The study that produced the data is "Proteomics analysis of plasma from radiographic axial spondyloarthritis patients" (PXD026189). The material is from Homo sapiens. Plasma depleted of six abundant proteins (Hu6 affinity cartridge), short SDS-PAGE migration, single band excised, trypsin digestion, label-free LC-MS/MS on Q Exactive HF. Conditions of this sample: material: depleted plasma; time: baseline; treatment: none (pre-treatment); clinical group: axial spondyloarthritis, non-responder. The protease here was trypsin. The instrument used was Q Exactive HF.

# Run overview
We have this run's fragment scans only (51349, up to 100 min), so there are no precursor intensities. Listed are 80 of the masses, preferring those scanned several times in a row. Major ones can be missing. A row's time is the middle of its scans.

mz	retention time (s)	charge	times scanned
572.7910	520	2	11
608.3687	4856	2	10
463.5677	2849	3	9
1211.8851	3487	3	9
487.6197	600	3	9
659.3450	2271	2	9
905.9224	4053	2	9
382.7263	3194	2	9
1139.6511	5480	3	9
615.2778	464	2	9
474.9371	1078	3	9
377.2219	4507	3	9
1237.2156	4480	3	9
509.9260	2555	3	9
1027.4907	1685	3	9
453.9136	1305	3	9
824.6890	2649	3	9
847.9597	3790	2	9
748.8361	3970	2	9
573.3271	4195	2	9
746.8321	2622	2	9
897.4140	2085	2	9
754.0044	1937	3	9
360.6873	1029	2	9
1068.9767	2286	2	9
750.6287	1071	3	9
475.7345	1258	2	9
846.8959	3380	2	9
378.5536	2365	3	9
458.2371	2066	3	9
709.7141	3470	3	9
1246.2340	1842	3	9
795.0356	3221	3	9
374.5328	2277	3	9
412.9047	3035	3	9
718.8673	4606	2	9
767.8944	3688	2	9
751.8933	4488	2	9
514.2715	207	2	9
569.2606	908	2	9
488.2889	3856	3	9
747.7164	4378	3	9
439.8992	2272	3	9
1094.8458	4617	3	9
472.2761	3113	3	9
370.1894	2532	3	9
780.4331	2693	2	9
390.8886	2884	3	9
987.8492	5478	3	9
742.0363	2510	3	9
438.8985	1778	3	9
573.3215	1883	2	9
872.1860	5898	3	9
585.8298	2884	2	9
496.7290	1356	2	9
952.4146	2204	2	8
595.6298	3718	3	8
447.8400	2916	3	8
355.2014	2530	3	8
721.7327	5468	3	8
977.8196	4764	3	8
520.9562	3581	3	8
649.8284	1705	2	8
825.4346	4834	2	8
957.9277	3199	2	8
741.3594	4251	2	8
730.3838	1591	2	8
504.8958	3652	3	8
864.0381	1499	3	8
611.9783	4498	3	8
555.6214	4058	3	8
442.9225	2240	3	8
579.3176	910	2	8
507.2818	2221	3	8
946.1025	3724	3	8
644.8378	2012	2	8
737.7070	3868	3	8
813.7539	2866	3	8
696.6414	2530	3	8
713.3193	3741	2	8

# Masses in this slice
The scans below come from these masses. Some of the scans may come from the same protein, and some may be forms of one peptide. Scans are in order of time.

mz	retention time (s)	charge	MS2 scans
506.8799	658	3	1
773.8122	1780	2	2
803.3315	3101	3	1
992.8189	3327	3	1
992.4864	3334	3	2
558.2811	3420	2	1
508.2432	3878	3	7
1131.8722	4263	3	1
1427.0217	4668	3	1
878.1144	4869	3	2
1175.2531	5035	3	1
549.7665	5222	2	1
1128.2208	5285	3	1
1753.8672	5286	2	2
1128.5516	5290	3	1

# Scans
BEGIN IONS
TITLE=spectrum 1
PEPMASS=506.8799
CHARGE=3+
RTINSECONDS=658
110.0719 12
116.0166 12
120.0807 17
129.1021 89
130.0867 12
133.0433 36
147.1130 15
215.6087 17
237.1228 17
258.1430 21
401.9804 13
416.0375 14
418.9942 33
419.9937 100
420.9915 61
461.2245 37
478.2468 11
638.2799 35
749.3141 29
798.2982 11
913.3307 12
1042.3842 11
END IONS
Peak annotations: no ion series assigned
Rank 1: none found

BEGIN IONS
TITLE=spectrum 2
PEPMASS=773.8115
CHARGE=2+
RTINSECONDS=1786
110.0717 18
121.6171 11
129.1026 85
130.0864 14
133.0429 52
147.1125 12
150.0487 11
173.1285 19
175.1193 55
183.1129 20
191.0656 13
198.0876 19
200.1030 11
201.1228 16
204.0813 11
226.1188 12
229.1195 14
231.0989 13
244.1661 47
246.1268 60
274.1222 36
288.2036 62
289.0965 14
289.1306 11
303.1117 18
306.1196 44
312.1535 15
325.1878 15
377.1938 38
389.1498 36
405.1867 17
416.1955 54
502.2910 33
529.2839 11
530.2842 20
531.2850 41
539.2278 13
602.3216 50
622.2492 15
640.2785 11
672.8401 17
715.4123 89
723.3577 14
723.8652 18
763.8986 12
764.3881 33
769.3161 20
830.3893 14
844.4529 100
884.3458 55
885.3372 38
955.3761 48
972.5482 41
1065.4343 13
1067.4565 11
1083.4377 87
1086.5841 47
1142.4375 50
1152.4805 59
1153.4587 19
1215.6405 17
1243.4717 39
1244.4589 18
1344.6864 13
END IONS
Peak annotations:
m/z 191.0656: y2 +DG
m/z 289.1306: b2 +KC[Carbamidomethyl]
m/z 539.2278: b4 +SY
m/z 640.2785: b5 +T
m/z 769.3161: b6 +E
m/z 884.3458: b7 +D
m/z 955.3761: b8 +A
m/z 1083.4377: b9 +Q
m/z 1243.4717: b10 +C[Carbamidomethyl]
m/z 1153.4587: y10-H2O
m/z 1065.4343: b9-H2O
m/z 133.0429: Imm-C(cam)
Rank 1: KC[Carbamidomethyl]SYTEDAQC[Carbamidomethyl]IDG 0.99
Protein: Beta-2-glycoprotein 1 (APOH, P02749)

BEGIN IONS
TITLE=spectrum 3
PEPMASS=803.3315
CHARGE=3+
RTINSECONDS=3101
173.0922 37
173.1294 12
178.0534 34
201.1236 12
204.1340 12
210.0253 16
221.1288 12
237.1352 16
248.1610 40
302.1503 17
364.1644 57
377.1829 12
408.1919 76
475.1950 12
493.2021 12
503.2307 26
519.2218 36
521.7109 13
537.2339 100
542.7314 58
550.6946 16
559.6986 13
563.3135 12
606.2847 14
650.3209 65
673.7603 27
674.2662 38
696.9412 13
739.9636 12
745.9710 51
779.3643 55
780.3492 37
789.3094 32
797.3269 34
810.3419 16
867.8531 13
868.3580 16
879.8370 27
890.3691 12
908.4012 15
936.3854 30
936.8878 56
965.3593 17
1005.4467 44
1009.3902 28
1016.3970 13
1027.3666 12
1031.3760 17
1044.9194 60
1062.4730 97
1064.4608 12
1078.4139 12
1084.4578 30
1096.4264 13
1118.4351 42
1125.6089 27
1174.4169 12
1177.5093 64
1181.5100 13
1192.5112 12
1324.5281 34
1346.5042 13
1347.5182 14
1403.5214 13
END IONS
Peak annotations:
m/z 248.1610: y2 +TK
m/z 408.1919: y3 +C[Carbamidomethyl]
m/z 537.2339: y4 +E
m/z 650.3209: y5 +I
m/z 779.3643: y6 +E
m/z 908.4012: y7 +E
m/z 1005.4467: y8 +P
m/z 503.2307: y8²⁺
m/z 1062.4730: y9 +G
m/z 810.3419: y14²⁺
m/z 867.8531: y15²⁺ +D
m/z 1016.3970: y17²⁺ +C[Carbamidomethyl]H
m/z 1044.9194: y18²⁺ +G
m/z 1118.4351: y19²⁺ +F
m/z 745.9710: y19³⁺
m/z 173.0922: b2 +AT
m/z 377.1829: b4 +FG
m/z 674.2662: b6 +C[Carbamidomethyl]H
m/z 789.3094: b7 +D
m/z 1009.3902: b9 +GY
m/z 1096.4264: b10 +S
m/z 1346.5042: b12 +LD[Cation:Na]
m/z 673.7603: b12²⁺
m/z 1403.5214: b13 +G
m/z 879.8370: b16²⁺ +PEE
m/z 936.3854: b17²⁺ +I
m/z 519.2218: y4-H2O
m/z 302.1503: b3-H2O
m/z 1078.4139: b10-H2O
m/z 797.3269: precursor-H2O³⁺
m/z 173.1294: internal SL-CO
m/z 201.1236: internal SL
m/z 868.3580: y15²⁺ iso1
m/z 936.8878: b17²⁺ iso1
m/z 1347.5182: b12 iso1
Rank 1: ATFGC[Carbamidomethyl]HDGYSLDGPEEIEC[Carbamidomethyl]TK, carrying a sodium ion in place of a proton (+21.982 Da) at an undetermined site 0.90
Protein: Beta-2-glycoprotein 1 (APOH, P02749)

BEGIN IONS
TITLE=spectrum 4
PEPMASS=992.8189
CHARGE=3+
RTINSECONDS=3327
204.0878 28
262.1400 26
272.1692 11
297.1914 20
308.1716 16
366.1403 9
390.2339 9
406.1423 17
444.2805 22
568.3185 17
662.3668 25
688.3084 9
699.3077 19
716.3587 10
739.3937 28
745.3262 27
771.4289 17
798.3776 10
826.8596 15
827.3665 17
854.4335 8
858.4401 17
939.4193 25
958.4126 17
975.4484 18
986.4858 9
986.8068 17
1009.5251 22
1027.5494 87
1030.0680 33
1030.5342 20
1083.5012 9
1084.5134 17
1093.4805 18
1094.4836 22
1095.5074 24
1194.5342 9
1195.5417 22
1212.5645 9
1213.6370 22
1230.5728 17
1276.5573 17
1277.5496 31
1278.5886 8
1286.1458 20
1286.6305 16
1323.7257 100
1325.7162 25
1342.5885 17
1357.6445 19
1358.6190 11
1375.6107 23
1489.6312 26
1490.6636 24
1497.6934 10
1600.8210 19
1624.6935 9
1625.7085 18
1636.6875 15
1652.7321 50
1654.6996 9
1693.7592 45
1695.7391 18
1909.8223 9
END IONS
Peak annotations:
m/z 262.1400: y2 +DK
m/z 390.2339: y3 +K
m/z 716.3587: y5 +YY
m/z 1027.5494: y8 +PTL
m/z 1323.7257: y11 +PAK
m/z 662.3668: y11²⁺
m/z 1600.8210: y13 +NY
m/z 1286.1458: y22²⁺
m/z 1276.5573: b11
m/z 1375.6107: b12 +V
m/z 688.3084: b12²⁺
m/z 1489.6312: b13 +N
m/z 745.3262: b13²⁺
m/z 1652.7321: b14 +Y
m/z 826.8596: b14²⁺
m/z 1357.6445: b23²⁺
m/z 1009.5251: y8-H2O
m/z 939.4193: b8-H2O
m/z 986.4858: precursor-H2O³⁺
m/z 986.8068: precursor-NH3³⁺
m/z 297.1914: internal PAK
m/z 827.3665: b14²⁺ iso1
m/z 1277.5496: b11 iso1
Rank 1: C[Carbamidomethyl]PFPSRPDN[Deamidated]GFVNYPAKPTLYYKDK isolated at M+1 0.85
Protein: Beta-2-glycoprotein 1 (APOH, P02749)

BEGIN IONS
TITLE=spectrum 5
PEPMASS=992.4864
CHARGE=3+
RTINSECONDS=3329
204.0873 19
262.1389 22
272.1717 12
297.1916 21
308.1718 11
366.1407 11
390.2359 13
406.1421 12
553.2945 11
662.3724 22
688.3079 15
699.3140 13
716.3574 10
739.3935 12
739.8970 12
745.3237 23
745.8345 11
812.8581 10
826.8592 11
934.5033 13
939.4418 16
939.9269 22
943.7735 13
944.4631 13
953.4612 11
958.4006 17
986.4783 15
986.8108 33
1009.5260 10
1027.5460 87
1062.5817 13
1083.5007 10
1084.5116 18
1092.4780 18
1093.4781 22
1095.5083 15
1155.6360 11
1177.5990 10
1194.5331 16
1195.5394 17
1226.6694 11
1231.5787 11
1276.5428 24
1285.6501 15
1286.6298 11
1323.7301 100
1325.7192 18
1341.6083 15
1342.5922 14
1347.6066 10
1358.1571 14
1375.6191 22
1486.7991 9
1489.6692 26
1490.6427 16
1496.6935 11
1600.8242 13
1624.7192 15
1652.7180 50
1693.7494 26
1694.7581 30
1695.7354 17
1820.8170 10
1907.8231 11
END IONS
Peak annotations: no ion series assigned
Rank 1: no confident match

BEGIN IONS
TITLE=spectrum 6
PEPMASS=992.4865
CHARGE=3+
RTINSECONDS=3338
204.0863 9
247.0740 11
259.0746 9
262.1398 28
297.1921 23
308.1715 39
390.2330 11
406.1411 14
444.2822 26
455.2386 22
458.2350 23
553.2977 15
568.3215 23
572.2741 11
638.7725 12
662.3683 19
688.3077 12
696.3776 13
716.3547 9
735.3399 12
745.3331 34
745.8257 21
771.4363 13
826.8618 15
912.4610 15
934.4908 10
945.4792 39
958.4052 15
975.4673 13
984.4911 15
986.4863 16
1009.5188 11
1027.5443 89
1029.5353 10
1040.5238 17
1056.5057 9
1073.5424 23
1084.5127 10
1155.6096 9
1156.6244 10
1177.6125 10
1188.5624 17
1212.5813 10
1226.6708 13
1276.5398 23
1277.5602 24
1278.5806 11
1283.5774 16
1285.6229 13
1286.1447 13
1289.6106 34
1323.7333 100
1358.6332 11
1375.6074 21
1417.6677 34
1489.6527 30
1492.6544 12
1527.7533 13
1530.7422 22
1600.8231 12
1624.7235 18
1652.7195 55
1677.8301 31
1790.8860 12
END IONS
Peak annotations: no ion series assigned
Rank 1: unidentified

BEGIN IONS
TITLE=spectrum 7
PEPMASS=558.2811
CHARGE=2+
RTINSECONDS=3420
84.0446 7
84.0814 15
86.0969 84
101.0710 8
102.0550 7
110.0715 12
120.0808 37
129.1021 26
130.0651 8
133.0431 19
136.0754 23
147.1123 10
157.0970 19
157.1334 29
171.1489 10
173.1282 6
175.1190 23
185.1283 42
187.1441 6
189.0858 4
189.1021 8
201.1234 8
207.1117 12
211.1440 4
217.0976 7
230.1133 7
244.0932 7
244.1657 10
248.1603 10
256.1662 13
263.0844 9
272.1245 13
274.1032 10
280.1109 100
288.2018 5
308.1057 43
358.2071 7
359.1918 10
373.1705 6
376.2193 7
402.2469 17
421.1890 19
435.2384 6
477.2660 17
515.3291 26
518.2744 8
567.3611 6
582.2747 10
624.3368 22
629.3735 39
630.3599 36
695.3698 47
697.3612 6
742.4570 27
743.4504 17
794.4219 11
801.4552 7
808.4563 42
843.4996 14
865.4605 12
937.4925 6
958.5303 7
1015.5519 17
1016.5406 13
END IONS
Peak annotations:
m/z 147.1123: y1 +K
m/z 248.1603: y2 +T
m/z 376.2193: y3 +Q
m/z 477.2660: y4 +T
m/z 624.3368: y5 +F
m/z 695.3698: y6 +A
m/z 808.4563: y7 +L
m/z 308.1057: b2 +C[Carbamidomethyl]F
m/z 421.1890: b3 +L
m/z 129.1021: y1-H2O
m/z 358.2071: y3-H2O
m/z 359.1918: y3-NH3
m/z 133.0431: a1
m/z 280.1109: a2
m/z 157.1334: internal LA-CO
m/z 185.1283: internal LA
m/z 230.1133: internal TQ
m/z 84.0446: Imm-Q-NH3
m/z 84.0814: Imm-K-NH3
m/z 86.0969: Imm-L/I
m/z 101.0710: Imm-Q
m/z 120.0808: Imm-F
Rank 1: C[Carbamidomethyl]FLAFTQTK 0.99
Protein: Tetranectin (CLEC3B, P05452)
Probably co-isolated: VGDTLNLNLR (2+), giving b2 157.0970, y1 175.1190, b3 272.1245, y2 288.2018, b4 373.1705, y3 402.2469, y4 515.3291, y5 629.3735, y6 742.4570, y7 843.4996, y8 958.5303, y9 1015.5519

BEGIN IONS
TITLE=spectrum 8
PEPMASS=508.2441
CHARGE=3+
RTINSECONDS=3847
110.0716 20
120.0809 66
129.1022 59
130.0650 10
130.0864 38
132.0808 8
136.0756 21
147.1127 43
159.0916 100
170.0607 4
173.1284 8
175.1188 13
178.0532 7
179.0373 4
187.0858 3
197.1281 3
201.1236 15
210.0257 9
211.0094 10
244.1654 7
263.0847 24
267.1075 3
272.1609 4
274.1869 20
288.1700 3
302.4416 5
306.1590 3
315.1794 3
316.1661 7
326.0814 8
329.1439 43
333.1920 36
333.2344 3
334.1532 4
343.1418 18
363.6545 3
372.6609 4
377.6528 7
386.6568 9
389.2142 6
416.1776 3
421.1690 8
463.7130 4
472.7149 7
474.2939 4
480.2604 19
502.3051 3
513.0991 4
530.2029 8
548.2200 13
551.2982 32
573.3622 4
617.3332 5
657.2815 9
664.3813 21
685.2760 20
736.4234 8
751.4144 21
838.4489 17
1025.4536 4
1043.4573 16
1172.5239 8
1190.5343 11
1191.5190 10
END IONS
Peak annotations:
m/z 147.1127: y1 +K
m/z 333.1920: y2 +W
m/z 480.2604: y3 +F
m/z 551.2982: y4 +A
m/z 664.3813: y5 +L
m/z 751.4144: y6 +S
m/z 838.4489: y7 +S
m/z 548.2200: b4
m/z 685.2760: b5 +H
m/z 343.1418: b5²⁺
m/z 386.6568: b6²⁺ +S
m/z 1043.4573: b9 +SLA
m/z 1190.5343: b10 +F
m/z 129.1022: y1-H2O
m/z 130.0864: y1-NH3
m/z 315.1794: y2-H2O
m/z 316.1661: y2-NH3
m/z 530.2029: b4-H2O
m/z 377.6528: b6-H2O²⁺
m/z 421.1690: b7-H2O²⁺
m/z 1025.4536: b9-H2O
m/z 1172.5239: b10-H2O
m/z 263.0847: a2
m/z 657.2815: a5
m/z 173.1284: internal SL-CO
m/z 201.1236: internal SL
m/z 267.1075: internal EH
m/z 272.1609: internal SLA
m/z 306.1590: internal FW-CO
m/z 334.1532: internal FW
m/z 110.0716: Imm-H
m/z 120.0809: Imm-F
m/z 159.0916: Imm-W
Rank 1: C[Pyro-carbamidomethyl]FKEHSSLAFWK 0.70
Protein: Beta-2-glycoprotein 1 (APOH, P02749), if the peptide is right

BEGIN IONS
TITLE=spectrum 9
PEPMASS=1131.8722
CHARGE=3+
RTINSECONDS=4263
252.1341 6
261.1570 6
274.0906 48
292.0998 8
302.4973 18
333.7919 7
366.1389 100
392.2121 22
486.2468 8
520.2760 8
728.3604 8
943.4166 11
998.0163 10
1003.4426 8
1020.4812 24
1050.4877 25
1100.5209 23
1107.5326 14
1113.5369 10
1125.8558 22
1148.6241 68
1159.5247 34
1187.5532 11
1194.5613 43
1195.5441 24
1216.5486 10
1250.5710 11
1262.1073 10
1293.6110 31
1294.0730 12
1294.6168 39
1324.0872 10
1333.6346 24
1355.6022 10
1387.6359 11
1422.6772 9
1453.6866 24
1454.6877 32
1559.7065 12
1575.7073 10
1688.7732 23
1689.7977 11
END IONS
Peak annotations:
m/z 392.2121: y4
m/z 520.2760: y5 +Q
m/z 1107.5326: y11
m/z 1194.5613: y12 +S
m/z 1293.6110: y13 +V
m/z 1422.6772: y14 +E
m/z 1559.7065: y15 +H
m/z 1688.7732: y16 +E
m/z 1333.6346: y24²⁺
m/z 1454.6877: y26²⁺ +NQ
m/z 486.2468: b4
m/z 728.3604: b6 +NQ
m/z 1020.4812: b8 +YE
m/z 1250.5710: b10 +TQ[Deamidated]
m/z 1100.5209: b18²⁺
m/z 1187.5532: b20²⁺ +SS
m/z 1003.4426: b8-NH3
m/z 1575.7073: b13-NH3
m/z 1125.8558: precursor-H2O³⁺
m/z 1294.6168: y13 iso1
Rank 1: KDIENQYETQ[Deamidated]ITQIEHEVSSSGQEVQSSAK 0.70 or KDIENQYETQITQ[Deamidated]IEHEVSSSGQEVQSSAK 0.10
The doubt is over which residue is modified.
Protein: Keratin, type I cytoskeletal 9 (KRT9, P35527) (or a close relative), a common contaminant, if the peptide is right

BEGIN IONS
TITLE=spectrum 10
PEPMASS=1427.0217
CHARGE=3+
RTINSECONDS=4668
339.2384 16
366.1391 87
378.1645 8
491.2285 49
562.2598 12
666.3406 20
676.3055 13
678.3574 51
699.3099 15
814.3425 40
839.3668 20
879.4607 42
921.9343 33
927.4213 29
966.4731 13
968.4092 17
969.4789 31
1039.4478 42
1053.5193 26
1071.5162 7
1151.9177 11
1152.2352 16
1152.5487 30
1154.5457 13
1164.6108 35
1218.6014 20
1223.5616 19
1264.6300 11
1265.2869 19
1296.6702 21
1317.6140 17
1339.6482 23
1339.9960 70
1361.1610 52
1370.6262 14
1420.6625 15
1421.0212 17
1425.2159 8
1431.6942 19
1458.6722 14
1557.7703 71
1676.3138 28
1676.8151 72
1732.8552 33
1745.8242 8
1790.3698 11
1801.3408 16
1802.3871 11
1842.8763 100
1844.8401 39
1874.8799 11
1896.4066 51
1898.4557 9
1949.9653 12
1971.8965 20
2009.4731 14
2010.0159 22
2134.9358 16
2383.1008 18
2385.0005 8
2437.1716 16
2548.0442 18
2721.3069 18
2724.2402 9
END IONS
Peak annotations:
m/z 678.3574: y6
m/z 966.4731: y8 +C[Carbamidomethyl]K
m/z 1053.5193: y9 +S
m/z 1317.6140: y11 +TY
m/z 1745.8242: y15
m/z 1842.8763: y16 +P
m/z 921.9343: y16²⁺
m/z 1971.8965: y17 +E
m/z 2134.9358: y18 +Y
m/z 2383.1008: y20 +TF
m/z 2721.3069: y23 +PLK
m/z 1361.1610: y23²⁺
m/z 1676.3138: y29²⁺
m/z 1732.8552: y30²⁺ +L
m/z 1790.3698: y31²⁺ +D
m/z 1896.4066: y33²⁺ +PD
m/z 699.3099: b6
m/z 814.3425: b7 +D
m/z 927.4213: b8 +L
m/z 1458.6722: b13
m/z 1557.7703: b14 +V
m/z 1218.6014: b21²⁺
m/z 1420.6625: precursor-H2O³⁺
m/z 1421.0212: precursor-NH3³⁺
m/z 339.2384: internal PLK
m/z 666.3406: internal PKPDDL
m/z 1676.8151: y29²⁺ iso1
Rank 1: TC[Carbamidomethyl]PKPDDLPFSTVVPLKTFYEPGEEITYSC[Carbamidomethyl]KPGYVSR isolated at M+1 0.90
Protein: Beta-2-glycoprotein 1 (APOH, P02749)

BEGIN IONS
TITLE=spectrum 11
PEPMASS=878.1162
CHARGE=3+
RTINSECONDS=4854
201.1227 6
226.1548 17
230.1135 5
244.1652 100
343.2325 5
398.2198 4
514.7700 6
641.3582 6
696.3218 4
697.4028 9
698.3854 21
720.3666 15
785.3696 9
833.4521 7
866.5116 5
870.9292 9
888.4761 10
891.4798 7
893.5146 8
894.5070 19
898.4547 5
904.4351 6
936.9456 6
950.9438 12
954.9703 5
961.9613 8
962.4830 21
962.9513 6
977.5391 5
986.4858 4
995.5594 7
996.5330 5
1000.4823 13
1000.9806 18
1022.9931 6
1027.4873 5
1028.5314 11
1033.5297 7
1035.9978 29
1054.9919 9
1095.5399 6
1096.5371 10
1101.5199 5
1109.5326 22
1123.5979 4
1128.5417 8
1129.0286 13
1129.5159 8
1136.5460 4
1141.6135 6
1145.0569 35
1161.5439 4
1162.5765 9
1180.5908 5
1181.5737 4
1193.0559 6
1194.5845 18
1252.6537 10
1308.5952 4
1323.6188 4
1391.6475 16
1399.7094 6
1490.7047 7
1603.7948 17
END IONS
Peak annotations: no ion series assigned
Rank 1: unidentified

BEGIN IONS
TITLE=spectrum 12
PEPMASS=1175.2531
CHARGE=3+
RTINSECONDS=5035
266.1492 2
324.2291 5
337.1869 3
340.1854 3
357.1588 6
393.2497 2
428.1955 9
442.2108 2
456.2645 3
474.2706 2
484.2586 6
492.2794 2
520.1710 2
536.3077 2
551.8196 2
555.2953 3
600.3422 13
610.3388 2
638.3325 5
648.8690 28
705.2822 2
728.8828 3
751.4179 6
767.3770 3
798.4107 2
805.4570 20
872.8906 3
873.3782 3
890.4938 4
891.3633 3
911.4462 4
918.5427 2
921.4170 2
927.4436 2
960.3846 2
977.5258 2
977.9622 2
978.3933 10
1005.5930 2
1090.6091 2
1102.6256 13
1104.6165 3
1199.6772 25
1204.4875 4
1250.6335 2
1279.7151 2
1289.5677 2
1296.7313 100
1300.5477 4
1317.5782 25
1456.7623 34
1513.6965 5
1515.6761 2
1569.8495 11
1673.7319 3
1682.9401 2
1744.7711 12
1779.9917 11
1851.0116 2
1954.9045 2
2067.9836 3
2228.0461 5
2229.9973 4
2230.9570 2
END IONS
Peak annotations:
m/z 805.4570: y7
m/z 918.5427: y8 +I
m/z 1102.6256: y10 +PS
m/z 551.8196: y10²⁺
m/z 1199.6772: y11 +P
m/z 600.3422: y11²⁺
m/z 1296.7313: y12 +P
m/z 648.8690: y12²⁺
m/z 1456.7623: y13 +C[Carbamidomethyl]
m/z 728.8828: y13²⁺
m/z 1569.8495: y14 +I
m/z 1682.9401: y15 +I
m/z 1779.9917: y16 +P
m/z 890.4938: y16²⁺
m/z 1851.0116: y17 +A
m/z 520.1710: b4
m/z 705.2822: b6 +GK
m/z 891.3633: b7 +W
m/z 978.3933: b8 +S
m/z 1204.4875: b10 +PE
m/z 1317.5782: b11 +L
m/z 1513.6965: b13 +PV
m/z 1673.7319: b14 +C[Carbamidomethyl]
m/z 1744.7711: b15 +A
m/z 872.8906: b15²⁺
m/z 921.4170: b16²⁺ +P
m/z 1954.9045: b17 +I
m/z 977.9622: b17²⁺
m/z 2067.9836: b18 +I
m/z 2228.0461: b19 +C[Carbamidomethyl]
m/z 1279.7151: y12-NH3
m/z 960.3846: b8-H2O
m/z 1300.5477: b11-NH3
m/z 324.2291: internal PII
m/z 340.1854: internal PEL
m/z 357.1588: internal PVC[Carbamidomethyl]
m/z 428.1955: internal PVC[Carbamidomethyl]A
m/z 442.2108: internal C[Carbamidomethyl]API
m/z 484.2586: internal PIIC[Carbamidomethyl]
m/z 492.2794: internal PPPSI
m/z 536.3077: internal PELPV
m/z 638.3325: internal PVC[Carbamidomethyl]API
Rank 1: C[Carbamidomethyl]TEEGKWSPELPVC[Carbamidomethyl]APIIC[Carbamidomethyl]PPPSIPTFATLR 0.99
Protein: Beta-2-glycoprotein 1 (APOH, P02749)

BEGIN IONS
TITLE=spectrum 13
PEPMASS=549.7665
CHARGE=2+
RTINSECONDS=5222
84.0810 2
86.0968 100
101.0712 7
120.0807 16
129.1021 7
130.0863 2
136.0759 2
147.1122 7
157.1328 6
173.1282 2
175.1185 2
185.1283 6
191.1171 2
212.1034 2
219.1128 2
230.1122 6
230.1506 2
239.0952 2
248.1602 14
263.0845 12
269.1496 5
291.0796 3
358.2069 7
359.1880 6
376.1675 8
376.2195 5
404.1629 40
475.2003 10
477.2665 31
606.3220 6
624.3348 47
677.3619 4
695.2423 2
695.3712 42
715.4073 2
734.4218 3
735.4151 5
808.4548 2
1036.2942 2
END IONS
Against scan 7, the neutral mass is about 17.03 Da lighter. Recurring here: that scan's y1, y2, y3, y4, y5, y6 and y7. Moved by the same mass: that scan's b2 to 291.0796, b3 to 404.1629.
Peak annotations:
m/z 147.1122: y1 +K
m/z 248.1602: y2 +T
m/z 376.2195: y3 +Q
m/z 477.2665: y4 +T
m/z 624.3348: y5 +F
m/z 695.3712: y6 +A
m/z 808.4548: y7 +L
m/z 291.0796: b2 +C[Pyro-carbamidomethyl]F
m/z 404.1629: b3 +L
m/z 475.2003: b4 +A
m/z 129.1021: y1-H2O
m/z 130.0863: y1-NH3
m/z 230.1506: y2-H2O
m/z 358.2069: y3-H2O
m/z 359.1880: y3-NH3
m/z 606.3220: y5-H2O
m/z 677.3619: y6-H2O
m/z 263.0845: a2
m/z 376.1675: a3
m/z 157.1328: internal LA-CO
m/z 185.1283: internal LA
m/z 191.1171: internal AF-CO
m/z 212.1034: internal TQ-H2O
m/z 219.1128: internal AF
m/z 230.1122: internal TQ
m/z 84.0810: Imm-K-NH3
m/z 86.0968: Imm-L/I
m/z 101.0712: Imm-Q
m/z 120.0807: Imm-F
Rank 1: C[Pyro-carbamidomethyl]FLAFTQTK 0.75
Protein: Tetranectin (CLEC3B, P05452), if the peptide is right

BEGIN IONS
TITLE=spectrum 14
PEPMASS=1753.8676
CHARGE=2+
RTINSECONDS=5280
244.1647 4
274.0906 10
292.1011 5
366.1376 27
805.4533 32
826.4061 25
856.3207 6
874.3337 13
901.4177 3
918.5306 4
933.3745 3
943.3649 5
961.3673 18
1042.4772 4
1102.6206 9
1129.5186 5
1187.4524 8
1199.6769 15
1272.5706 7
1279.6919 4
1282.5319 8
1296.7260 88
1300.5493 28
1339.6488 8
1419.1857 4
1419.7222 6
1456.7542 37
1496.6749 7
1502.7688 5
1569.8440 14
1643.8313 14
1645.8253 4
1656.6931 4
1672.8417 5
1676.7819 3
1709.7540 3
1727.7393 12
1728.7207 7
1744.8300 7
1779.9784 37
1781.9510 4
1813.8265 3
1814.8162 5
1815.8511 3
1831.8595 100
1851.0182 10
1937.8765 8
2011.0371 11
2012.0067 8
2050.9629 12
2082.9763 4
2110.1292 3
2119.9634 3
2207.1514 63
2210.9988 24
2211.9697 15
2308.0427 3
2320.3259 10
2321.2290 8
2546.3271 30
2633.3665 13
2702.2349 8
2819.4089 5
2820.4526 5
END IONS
Compared with scan 12, this peptide measures about 17.02 Da lighter. The peaks in common include scan 12's y8, y10, y11, y12, y13, y14, y16 and y17. Moved by the same mass: that scan's b7 to 874.3337, b8 to 961.3673, b10 to 1187.4524, b11 to 1300.5493, b13 to 1496.6749.
Peak annotations:
m/z 805.4533: y7
m/z 918.5306: y8 +I
m/z 1102.6206: y10 +PS
m/z 1199.6769: y11 +P
m/z 1296.7260: y12 +P
m/z 1456.7542: y13 +C[Carbamidomethyl]
m/z 1569.8440: y14 +I
m/z 1779.9784: y16 +PI
m/z 1851.0182: y17 +A
m/z 2011.0371: y18 +C[Carbamidomethyl]
m/z 2110.1292: y19 +V
m/z 2207.1514: y20 +P
m/z 2546.3271: y23 +PEL
m/z 2633.3665: y24 +S
m/z 2819.4089: y25 +W
m/z 1502.7688: y27²⁺ +GK
m/z 874.3337: b7
m/z 961.3673: b8 +S
m/z 1187.4524: b10 +PE
m/z 1300.5493: b11 +L
m/z 1496.6749: b13 +PV
m/z 1656.6931: b14 +C[Carbamidomethyl]
m/z 1727.7393: b15 +A
m/z 1937.8765: b17 +PI
m/z 2050.9629: b18 +I
m/z 2210.9988: b19 +C[Carbamidomethyl]
m/z 2308.0427: b20 +P
m/z 2702.2349: b24
m/z 1279.6919: y12-NH3
m/z 856.3207: b7-H2O
m/z 943.3649: b8-H2O
m/z 1282.5319: b11-H2O
m/z 1709.7540: b15-H2O
m/z 933.3745: a8
m/z 1744.8300: precursor-H2O²⁺
Rank 1: C[Pyro-carbamidomethyl]TEEGKWSPELPVC[Carbamidomethyl]APIIC[Carbamidomethyl]PPPSIPTFATLR 0.70
Protein: Beta-2-glycoprotein 1 (APOH, P02749), if the peptide is right

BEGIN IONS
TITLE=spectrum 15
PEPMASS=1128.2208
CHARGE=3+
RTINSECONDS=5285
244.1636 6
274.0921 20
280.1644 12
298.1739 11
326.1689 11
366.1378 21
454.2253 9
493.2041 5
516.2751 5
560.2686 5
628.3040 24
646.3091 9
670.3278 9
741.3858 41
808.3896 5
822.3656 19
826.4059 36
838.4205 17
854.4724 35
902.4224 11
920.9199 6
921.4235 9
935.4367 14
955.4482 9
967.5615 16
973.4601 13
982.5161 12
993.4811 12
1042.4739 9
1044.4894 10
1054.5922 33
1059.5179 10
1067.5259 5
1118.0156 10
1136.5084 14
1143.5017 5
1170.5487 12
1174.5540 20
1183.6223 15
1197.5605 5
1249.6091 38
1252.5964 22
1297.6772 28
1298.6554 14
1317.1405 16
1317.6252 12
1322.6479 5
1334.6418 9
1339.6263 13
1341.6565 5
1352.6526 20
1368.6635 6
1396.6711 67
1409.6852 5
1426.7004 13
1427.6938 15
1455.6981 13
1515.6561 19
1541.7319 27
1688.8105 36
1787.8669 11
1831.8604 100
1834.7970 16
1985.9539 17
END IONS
Peak annotations: no ion series assigned
Rank 1: unknown

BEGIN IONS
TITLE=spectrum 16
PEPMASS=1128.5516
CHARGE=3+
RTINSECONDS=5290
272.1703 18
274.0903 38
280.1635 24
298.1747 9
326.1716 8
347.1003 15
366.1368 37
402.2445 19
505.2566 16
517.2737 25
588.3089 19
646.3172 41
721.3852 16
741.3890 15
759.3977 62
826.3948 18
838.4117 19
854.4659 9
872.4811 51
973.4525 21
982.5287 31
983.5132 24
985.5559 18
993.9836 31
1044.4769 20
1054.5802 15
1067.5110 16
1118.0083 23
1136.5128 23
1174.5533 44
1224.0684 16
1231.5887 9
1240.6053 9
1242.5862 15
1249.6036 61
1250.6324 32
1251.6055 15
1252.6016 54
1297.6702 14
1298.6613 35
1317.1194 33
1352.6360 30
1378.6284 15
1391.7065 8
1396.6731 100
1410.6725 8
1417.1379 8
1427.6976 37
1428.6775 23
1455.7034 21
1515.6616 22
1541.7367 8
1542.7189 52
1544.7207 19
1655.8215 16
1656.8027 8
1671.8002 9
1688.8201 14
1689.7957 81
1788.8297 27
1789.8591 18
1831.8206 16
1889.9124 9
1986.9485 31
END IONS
Peak annotations: no ion series assigned
Rank 1: no peptide assigned

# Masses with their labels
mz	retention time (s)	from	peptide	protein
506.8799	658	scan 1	unknown	-
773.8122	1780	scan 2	KC[Carbamidomethyl]SYTEDAQC[Carbamidomethyl]IDG	APOH
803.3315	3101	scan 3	ATFGC[Carbamidomethyl]HDGYSLDGPEEIEC[Carbamidomethyl]TK and a sodium ion in place of a proton (+21.982 Da), position not fixed by the fragments	APOH
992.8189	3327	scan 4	C[Carbamidomethyl]PFPSRPDN[Deamidated]GFVNYPAKPTLYYKDK isolated at M+1	APOH
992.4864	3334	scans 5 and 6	unknown	-
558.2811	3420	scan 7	C[Carbamidomethyl]FLAFTQTK	CLEC3B
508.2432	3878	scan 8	C[Pyro-carbamidomethyl]FKEHSSLAFWK (uncertain)	APOH, if the peptide is right
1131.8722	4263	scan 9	KDIENQYETQ[Deamidated]ITQIEHEVSSSGQEVQSSAK (uncertain)	KRT9 (or a close relative), a contaminant, if the peptide is right
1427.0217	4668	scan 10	TC[Carbamidomethyl]PKPDDLPFSTVVPLKTFYEPGEEITYSC[Carbamidomethyl]KPGYVSR isolated at M+1	APOH
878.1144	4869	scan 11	unknown	-
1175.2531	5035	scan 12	C[Carbamidomethyl]TEEGKWSPELPVC[Carbamidomethyl]APIIC[Carbamidomethyl]PPPSIPTFATLR	APOH
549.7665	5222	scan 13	C[Pyro-carbamidomethyl]FLAFTQTK (uncertain)	CLEC3B, if the peptide is right
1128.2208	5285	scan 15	unknown	-
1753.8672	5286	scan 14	C[Pyro-carbamidomethyl]TEEGKWSPELPVC[Carbamidomethyl]APIIC[Carbamidomethyl]PPPSIPTFATLR (uncertain)	APOH, if the peptide is right
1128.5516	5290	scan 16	unknown	-

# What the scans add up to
- Scans 2, 3, 4, 10 and 12: 5 peptides of Beta-2-glycoprotein 1 (APOH, P02749). These scans cover residues 22-58, 124-154, 205-250 and 306-318 of its 345 residues. Scans 8 and 14 may belong here too.